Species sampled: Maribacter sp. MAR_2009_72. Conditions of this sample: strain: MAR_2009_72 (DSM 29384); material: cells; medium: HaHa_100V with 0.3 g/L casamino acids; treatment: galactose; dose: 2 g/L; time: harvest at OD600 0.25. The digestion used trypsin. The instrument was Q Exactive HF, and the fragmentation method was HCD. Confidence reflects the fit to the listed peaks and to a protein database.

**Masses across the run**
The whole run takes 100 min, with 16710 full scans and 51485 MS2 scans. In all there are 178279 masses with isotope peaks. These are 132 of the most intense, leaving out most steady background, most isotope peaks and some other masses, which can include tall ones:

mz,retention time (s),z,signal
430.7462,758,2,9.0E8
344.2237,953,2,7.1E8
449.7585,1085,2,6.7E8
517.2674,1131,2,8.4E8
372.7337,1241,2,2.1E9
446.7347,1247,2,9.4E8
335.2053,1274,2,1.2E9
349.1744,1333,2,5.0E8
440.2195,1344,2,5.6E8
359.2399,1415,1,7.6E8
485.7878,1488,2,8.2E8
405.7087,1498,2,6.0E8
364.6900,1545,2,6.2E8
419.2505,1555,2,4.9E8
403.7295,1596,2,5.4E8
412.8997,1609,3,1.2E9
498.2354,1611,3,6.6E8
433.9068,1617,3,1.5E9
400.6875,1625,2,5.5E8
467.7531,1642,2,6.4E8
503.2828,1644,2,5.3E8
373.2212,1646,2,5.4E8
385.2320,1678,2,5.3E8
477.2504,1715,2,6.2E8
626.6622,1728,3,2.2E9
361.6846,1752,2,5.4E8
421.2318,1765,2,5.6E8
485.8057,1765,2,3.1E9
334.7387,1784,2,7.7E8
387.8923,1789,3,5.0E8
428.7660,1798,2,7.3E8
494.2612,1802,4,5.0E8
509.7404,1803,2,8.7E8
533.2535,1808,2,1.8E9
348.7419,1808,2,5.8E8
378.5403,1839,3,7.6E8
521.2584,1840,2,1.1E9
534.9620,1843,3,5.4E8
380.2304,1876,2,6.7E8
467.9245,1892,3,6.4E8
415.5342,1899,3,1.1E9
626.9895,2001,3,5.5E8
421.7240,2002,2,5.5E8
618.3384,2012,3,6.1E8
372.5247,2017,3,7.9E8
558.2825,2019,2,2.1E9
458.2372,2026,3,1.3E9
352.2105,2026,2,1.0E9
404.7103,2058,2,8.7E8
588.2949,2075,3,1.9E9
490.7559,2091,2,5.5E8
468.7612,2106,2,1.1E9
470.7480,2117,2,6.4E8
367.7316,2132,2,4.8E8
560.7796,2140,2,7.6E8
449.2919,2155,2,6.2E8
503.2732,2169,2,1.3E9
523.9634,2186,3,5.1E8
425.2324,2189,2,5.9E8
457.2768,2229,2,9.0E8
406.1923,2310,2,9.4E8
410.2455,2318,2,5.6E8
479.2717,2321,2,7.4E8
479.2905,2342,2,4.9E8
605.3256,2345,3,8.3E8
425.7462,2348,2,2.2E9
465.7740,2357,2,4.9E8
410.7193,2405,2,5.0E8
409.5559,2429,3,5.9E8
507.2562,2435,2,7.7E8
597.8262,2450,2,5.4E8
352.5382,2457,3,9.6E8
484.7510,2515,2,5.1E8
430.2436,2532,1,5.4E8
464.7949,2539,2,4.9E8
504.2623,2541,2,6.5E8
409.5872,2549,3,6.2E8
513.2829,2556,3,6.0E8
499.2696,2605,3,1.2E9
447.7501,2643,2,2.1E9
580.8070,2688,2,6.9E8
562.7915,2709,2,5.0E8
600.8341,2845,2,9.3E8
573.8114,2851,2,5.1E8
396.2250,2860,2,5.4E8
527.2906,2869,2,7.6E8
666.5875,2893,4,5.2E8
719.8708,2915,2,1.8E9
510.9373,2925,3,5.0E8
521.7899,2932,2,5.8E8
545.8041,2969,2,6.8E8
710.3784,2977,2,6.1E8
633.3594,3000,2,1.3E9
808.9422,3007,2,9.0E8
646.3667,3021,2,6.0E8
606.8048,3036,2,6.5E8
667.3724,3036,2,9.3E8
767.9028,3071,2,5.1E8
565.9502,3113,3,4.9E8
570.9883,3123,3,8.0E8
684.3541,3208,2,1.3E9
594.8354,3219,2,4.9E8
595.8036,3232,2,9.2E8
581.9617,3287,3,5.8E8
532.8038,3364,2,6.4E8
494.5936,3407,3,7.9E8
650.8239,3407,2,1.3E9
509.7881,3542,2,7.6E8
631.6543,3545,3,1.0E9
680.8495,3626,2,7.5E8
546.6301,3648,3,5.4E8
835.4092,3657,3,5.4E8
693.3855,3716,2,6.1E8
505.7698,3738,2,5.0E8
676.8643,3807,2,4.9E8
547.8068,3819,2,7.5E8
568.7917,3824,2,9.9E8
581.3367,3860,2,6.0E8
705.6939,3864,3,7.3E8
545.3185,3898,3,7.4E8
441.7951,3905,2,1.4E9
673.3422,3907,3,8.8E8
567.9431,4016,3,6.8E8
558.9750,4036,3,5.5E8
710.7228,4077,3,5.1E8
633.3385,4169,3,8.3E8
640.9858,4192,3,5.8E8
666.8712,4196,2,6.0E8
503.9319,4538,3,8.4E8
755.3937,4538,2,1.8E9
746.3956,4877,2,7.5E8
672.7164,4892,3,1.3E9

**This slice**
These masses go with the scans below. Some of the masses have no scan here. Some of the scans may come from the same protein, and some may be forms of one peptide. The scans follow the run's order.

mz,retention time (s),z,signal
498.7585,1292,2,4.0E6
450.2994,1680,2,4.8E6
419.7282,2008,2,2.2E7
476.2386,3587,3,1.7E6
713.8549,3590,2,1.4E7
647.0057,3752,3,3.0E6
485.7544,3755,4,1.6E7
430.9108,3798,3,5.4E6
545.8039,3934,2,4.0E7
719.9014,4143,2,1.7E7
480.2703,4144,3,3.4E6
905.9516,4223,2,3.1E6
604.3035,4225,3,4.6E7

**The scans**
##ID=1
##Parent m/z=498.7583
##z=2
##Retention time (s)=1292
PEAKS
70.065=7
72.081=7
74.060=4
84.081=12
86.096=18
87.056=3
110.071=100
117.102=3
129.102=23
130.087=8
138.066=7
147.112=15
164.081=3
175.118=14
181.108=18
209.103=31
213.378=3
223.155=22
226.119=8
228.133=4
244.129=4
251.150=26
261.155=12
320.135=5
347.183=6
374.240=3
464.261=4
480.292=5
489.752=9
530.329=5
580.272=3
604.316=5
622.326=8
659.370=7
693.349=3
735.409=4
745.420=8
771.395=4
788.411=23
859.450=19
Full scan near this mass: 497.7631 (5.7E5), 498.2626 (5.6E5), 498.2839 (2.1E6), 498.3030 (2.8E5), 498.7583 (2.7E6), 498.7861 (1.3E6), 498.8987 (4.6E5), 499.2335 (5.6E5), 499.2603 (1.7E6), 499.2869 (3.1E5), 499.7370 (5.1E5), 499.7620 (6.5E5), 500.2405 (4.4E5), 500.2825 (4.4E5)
Match: HAEELIER (prob. 0.99)
Matched peaks: 86.096 -> L/I immonium, 110.071 -> H immonium, 175.118 -> y1, 181.108 -> a2, 209.103 -> b2, 320.135 -> b3-H2O, 347.183 -> b6++, 489.752 -> precursor-H2O++, 530.329 -> y4, 580.272 -> b5, 659.370 -> y5, 693.349 -> b6, 771.395 -> y6-NH3, 788.411 -> y6, 859.450 -> y7
Apparently also in the isolation window: HLNVSALNK, charge 2, m/z 498.28; its peaks: 147.112 -> y1, 251.150 -> b2, 261.155 -> y2, 374.240 -> y3, 464.261 -> b4, 622.326 -> b6, 735.409 -> b7, 745.420 -> y7

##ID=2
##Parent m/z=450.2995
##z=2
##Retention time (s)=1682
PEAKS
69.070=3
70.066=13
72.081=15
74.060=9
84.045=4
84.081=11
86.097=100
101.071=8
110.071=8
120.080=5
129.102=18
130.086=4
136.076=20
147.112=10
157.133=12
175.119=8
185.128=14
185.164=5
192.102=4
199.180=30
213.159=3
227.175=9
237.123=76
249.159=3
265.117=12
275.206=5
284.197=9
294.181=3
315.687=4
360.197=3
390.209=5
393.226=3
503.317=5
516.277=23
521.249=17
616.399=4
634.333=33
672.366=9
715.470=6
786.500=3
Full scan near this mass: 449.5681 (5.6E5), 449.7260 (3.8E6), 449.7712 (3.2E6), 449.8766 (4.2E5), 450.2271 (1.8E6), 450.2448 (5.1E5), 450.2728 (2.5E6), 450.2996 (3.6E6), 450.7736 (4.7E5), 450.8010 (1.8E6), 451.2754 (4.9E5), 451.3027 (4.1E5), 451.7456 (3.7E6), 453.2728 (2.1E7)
Match: IAVLLDKK (prob. 0.95)
Matched peaks: 72.081 -> V immonium, 84.081 -> K-NH3 immonium, 86.097 -> L/I immonium, 129.102 -> y1-H2O, 130.086 -> y1-NH3, 147.112 -> y1, 157.133 -> a2, 185.128 -> b2, 275.206 -> y2, 284.197 -> b3, 503.317 -> y4, 616.399 -> y5, 715.470 -> y6, 786.500 -> y7

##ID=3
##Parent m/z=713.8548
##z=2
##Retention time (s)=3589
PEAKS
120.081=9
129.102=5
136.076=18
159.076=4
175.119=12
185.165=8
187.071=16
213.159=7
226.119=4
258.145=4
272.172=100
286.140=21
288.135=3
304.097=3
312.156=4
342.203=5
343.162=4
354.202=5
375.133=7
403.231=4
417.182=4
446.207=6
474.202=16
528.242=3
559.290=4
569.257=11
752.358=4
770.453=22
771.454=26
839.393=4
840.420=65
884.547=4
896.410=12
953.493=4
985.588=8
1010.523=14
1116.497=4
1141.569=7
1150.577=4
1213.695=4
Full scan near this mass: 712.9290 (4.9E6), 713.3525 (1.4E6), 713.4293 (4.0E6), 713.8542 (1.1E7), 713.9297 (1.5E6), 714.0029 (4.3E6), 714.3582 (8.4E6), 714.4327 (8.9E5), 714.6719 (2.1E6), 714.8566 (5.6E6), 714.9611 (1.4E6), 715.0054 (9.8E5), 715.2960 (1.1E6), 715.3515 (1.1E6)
Match: DAVMGIPQIDDPR (prob. 0.99)
Matched peaks: 159.076 -> a2, 175.119 -> y1, 187.071 -> b2, 226.119 -> internal-PQ, 258.145 -> a3, 272.172 -> y2, 286.140 -> b3, 417.182 -> b4, 446.207 -> a5, 474.202 -> b5, 569.257 -> internal-PQIDD, 840.420 -> y7, 1010.523 -> y9, 1141.569 -> y10

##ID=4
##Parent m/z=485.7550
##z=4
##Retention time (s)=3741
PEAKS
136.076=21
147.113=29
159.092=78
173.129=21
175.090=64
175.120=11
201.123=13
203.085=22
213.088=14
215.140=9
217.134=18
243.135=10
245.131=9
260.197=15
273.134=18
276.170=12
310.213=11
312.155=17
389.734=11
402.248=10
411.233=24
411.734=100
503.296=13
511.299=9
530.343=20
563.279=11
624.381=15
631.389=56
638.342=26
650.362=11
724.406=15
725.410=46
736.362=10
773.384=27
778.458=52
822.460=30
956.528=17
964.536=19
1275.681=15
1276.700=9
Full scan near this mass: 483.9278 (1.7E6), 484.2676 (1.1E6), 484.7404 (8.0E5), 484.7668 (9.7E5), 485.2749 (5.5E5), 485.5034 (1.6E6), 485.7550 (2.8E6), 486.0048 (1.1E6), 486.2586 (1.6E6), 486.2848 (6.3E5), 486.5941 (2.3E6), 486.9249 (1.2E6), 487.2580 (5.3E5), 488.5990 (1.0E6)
Match: AMADFKPDVWFTNLRK isolated at M+1 (prob. 0.90)
Matched peaks: 147.113 -> y1, 159.092 -> W immonium, 175.090 -> a2, 203.085 -> b2, 213.088 -> internal-PD, 276.170 -> internal-FK, 312.155 -> internal-PDV, 389.734 -> y6++, 530.343 -> y4, 631.389 -> y5, 638.342 -> y10++, 778.458 -> y6, 964.536 -> y7, 1275.681 -> y10

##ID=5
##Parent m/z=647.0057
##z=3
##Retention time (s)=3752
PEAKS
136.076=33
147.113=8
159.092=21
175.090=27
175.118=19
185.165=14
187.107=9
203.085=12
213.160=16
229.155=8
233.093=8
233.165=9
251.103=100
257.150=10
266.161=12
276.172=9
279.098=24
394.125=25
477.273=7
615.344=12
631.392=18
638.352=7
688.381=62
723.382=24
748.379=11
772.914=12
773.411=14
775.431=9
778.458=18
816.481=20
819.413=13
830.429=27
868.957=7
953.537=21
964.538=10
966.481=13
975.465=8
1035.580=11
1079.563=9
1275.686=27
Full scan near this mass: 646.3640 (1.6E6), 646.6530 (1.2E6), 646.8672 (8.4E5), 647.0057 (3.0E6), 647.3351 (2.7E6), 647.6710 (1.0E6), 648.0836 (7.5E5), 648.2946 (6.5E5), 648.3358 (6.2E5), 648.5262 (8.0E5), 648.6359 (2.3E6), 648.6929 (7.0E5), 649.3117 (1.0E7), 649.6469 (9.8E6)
Match: AMADFKPDVWFTNLRK (prob. 0.90)
Matched peaks: 147.113 -> y1, 159.092 -> W immonium, 175.090 -> a2, 203.085 -> b2, 631.392 -> y5, 638.352 -> y10++, 778.458 -> y6, 868.957 -> y14++, 964.538 -> y7, 975.465 -> b9, 1275.686 -> y10

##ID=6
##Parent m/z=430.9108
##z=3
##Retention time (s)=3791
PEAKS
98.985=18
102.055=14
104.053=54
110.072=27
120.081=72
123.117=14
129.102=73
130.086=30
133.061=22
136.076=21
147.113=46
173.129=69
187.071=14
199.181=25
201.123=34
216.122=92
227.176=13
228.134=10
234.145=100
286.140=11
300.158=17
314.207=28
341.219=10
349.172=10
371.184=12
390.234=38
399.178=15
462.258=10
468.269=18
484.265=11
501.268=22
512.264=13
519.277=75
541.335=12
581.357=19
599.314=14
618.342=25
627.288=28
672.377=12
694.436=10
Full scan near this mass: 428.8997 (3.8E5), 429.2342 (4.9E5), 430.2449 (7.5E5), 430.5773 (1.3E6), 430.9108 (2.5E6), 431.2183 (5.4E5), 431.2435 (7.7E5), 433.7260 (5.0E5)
Match: SLILNMVEGVSK isolated at M+1 (prob. 0.99)
Matched peaks: 102.055 -> E immonium, 104.053 -> M immonium, 129.102 -> y1-H2O, 130.086 -> y1-NH3, 147.113 -> y1, 173.129 -> a2, 187.071 -> internal-EG, 199.181 -> internal-LI-CO, 201.123 -> b2, 227.176 -> internal-LI, 228.134 -> internal-LN, 234.145 -> y2, 286.140 -> internal-VEG, 314.207 -> b3, 341.219 -> internal-ILN, 390.234 -> y4, 501.268 -> y5-H2O, 519.277 -> y5, 541.335 -> b5, 618.342 -> y6, 672.377 -> b6

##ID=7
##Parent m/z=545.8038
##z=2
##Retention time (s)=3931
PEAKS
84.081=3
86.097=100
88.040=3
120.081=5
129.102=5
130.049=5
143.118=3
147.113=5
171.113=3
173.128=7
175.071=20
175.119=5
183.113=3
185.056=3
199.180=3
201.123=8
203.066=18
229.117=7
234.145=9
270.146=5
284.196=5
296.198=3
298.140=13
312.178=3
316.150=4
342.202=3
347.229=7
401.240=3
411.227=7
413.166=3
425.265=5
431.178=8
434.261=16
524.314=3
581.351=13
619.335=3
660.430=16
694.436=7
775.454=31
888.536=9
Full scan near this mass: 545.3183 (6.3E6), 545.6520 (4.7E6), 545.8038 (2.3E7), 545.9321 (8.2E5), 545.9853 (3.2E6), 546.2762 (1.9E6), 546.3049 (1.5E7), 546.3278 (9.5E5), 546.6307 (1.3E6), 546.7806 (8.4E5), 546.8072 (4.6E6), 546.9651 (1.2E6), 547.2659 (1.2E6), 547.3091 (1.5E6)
Match: DSLDILSLSK (prob. 0.99)
Matched peaks: 84.081 -> K-NH3 immonium, 86.097 -> L/I immonium, 88.040 -> a1, 129.102 -> y1-H2O, 147.113 -> y1, 173.128 -> internal-SL-CO, 175.071 -> a2, 183.113 -> internal-SL-H2O, 185.056 -> b2-H2O, 201.123 -> internal-SL, 203.066 -> b2, 229.117 -> internal-LD, 234.145 -> y2, 298.140 -> b3-H2O, 316.150 -> b3, 342.202 -> internal-LDI, 347.229 -> y3, 401.240 -> internal-LSLS, 413.166 -> b4-H2O, 431.178 -> b4, 434.261 -> y4, 660.430 -> y6, 775.454 -> y7, 888.536 -> y8
Apparently also in the isolation window: LGILGGGGDSLIGVLHR, charge 3, m/z 545.32; its peaks: 171.113 -> b2, 175.119 -> y1, 284.196 -> b3, 312.178 -> y2, 425.265 -> y3, 581.351 -> y5, 694.436 -> y6

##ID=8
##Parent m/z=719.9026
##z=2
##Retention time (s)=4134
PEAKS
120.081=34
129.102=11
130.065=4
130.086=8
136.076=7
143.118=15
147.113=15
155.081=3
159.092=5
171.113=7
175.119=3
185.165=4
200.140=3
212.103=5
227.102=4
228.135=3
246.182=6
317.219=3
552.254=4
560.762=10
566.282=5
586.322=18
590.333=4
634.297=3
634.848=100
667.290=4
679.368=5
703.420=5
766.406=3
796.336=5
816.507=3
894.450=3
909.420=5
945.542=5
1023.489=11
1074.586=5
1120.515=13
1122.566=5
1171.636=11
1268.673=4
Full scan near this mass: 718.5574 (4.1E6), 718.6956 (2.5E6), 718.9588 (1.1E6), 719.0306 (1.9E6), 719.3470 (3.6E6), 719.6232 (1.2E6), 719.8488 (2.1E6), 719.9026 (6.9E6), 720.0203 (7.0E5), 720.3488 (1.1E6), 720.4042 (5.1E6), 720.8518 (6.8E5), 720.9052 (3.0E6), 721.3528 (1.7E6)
Match: GIPPEEIISWAVK (prob. 0.99)
Matched peaks: 129.102 -> y1-H2O, 130.086 -> y1-NH3, 143.118 -> a2, 147.113 -> y1, 159.092 -> W immonium, 171.113 -> b2, 227.102 -> internal-PE, 246.182 -> y2, 317.219 -> y3, 566.282 -> internal-PPEEI, 586.322 -> y10++, 590.333 -> y5, 634.848 -> y11++, 679.368 -> internal-PPEEII, 703.420 -> y6, 816.507 -> y7, 945.542 -> y8, 1074.586 -> y9, 1171.636 -> y10

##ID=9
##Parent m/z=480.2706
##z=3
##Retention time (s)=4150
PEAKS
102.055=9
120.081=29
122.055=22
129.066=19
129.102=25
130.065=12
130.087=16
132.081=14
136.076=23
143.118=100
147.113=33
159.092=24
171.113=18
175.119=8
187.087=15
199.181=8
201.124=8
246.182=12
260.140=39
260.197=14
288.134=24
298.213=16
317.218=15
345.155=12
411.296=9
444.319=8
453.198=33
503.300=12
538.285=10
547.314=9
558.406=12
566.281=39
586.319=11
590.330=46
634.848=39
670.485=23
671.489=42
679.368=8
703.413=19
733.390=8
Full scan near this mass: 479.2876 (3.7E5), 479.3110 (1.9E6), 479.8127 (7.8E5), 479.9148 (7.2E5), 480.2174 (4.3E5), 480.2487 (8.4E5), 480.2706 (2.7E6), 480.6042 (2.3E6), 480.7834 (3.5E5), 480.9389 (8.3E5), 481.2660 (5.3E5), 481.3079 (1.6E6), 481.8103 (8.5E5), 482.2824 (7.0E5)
Same neutral mass as scan 8, in a different charge state and at about the same time. Shared peaks include scan 8's b2, y1, y2, y3, y5, y6, y10++ and y11++.
Match: GIPPEEIISWAVK (prob. 0.99)
Matched peaks: 102.055 -> E immonium, 129.102 -> y1-H2O, 130.087 -> y1-NH3, 143.118 -> a2, 147.113 -> y1, 159.092 -> W immonium, 171.113 -> b2, 201.124 -> internal-IS, 246.182 -> y2, 317.218 -> y3, 345.155 -> internal-SWA, 453.198 -> internal-PPEE, 503.300 -> y4, 566.281 -> internal-PPEEI, 586.319 -> y10++, 590.330 -> y5, 634.848 -> y11++, 679.368 -> internal-PPEEII, 703.413 -> y6

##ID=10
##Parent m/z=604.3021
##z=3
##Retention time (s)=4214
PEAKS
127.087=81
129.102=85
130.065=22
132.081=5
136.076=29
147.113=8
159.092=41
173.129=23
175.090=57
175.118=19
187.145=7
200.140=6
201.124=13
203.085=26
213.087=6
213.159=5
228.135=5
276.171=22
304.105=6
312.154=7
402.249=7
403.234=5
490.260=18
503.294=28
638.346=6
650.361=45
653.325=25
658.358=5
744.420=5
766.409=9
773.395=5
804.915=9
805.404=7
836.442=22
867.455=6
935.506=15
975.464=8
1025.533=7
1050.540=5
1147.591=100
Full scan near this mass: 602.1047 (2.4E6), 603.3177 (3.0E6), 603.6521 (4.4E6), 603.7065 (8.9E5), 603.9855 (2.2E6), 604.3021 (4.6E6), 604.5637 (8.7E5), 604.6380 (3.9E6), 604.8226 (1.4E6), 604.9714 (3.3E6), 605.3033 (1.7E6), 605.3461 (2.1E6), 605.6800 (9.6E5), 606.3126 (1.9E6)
Compared with scan 5, this peptide measures about 128.11 Da lighter. Shared peaks include that scan's b2 and b9. Moved by the same mass, divided by the ion's charge: scan 5's y6 to 650.361 (y5 here), y7 to 836.442 (y6 here), y10 to 1147.591 (y9 here), y14++ to 804.915 (y13++ here).
Match: AMADFKPDVWFTNLR (prob. 0.99)
Matched peaks: 159.092 -> W immonium, 175.090 -> a2, 175.118 -> y1, 200.140 -> internal-NL-CO, 203.085 -> b2, 213.087 -> internal-PD, 228.135 -> internal-NL, 276.171 -> internal-FK, 312.154 -> internal-PDV, 402.249 -> y3, 503.294 -> y4, 638.346 -> y10++, 650.361 -> y5, 804.915 -> y13++, 836.442 -> y6, 935.506 -> y7, 975.464 -> b9, 1050.540 -> y8, 1147.591 -> y9

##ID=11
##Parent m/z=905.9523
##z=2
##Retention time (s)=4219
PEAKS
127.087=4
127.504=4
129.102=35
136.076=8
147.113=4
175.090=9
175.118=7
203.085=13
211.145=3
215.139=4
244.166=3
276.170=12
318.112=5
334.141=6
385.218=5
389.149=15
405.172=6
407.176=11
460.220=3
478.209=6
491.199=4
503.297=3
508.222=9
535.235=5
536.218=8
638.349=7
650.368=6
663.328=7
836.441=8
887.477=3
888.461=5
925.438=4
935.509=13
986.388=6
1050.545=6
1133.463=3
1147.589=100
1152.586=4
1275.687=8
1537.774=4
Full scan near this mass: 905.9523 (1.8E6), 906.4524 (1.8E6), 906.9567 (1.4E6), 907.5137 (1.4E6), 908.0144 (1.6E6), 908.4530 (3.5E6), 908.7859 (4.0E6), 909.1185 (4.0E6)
Same neutral mass as scan 10, in a different charge state and at about the same time. Recurring here: scan 10's y1, y4, y5, y6, y7, y8, y9 and y10++.
Match: AMADFKPDVWFTNLR (prob. 0.99)
Matched peaks: 175.090 -> a2, 175.118 -> y1, 203.085 -> b2, 276.170 -> internal-FK, 318.112 -> internal-MAD, 334.141 -> internal-ADF, 385.218 -> y3-NH3, 389.149 -> b4, 503.297 -> y4, 508.222 -> a5, 536.218 -> b5, 638.349 -> y10++, 650.368 -> y5, 836.441 -> y6, 935.509 -> y7, 1050.545 -> y8, 1147.589 -> y9, 1275.687 -> y10, 1537.774 -> y12

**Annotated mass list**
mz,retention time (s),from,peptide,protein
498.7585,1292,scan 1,HAEELIER,Phosphoadenylylsulfate reductase (A0A223V7C9)
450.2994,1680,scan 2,IAVLLDKK,-
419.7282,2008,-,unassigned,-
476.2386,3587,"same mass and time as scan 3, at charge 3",DAVMGIPQIDDPR,a variant or close relative of Phosphoadenylylsulfate reductase (A0A223V7C9)
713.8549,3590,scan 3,DAVMGIPQIDDPR,a variant or close relative of Phosphoadenylylsulfate reductase (A0A223V7C9)
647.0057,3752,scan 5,AMADFKPDVWFTNLRK,Phosphoadenylylsulfate reductase (A0A223V7C9)
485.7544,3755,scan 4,AMADFKPDVWFTNLRK isolated at M+1,Phosphoadenylylsulfate reductase (A0A223V7C9)
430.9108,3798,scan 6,SLILNMVEGVSK isolated at M+1,a variant or close relative of rplF
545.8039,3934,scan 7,DSLDILSLSK,Phosphoadenylylsulfate reductase (A0A223V7C9)
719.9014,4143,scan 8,GIPPEEIISWAVK,Phosphoadenylylsulfate reductase (A0A223V7C9)
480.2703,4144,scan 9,GIPPEEIISWAVK,Phosphoadenylylsulfate reductase (A0A223V7C9)
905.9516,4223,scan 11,AMADFKPDVWFTNLR,Phosphoadenylylsulfate reductase (A0A223V7C9)
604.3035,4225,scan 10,AMADFKPDVWFTNLR,Phosphoadenylylsulfate reductase (A0A223V7C9)

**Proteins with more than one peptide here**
- Scans 1, 3, 4, 5, 7, 8, 9, 10 and 11: 6 peptides of Phosphoadenylylsulfate reductase (CJ263_13280, A0A223V7C9, Maribacter cobaltidurans) or of its close relatives.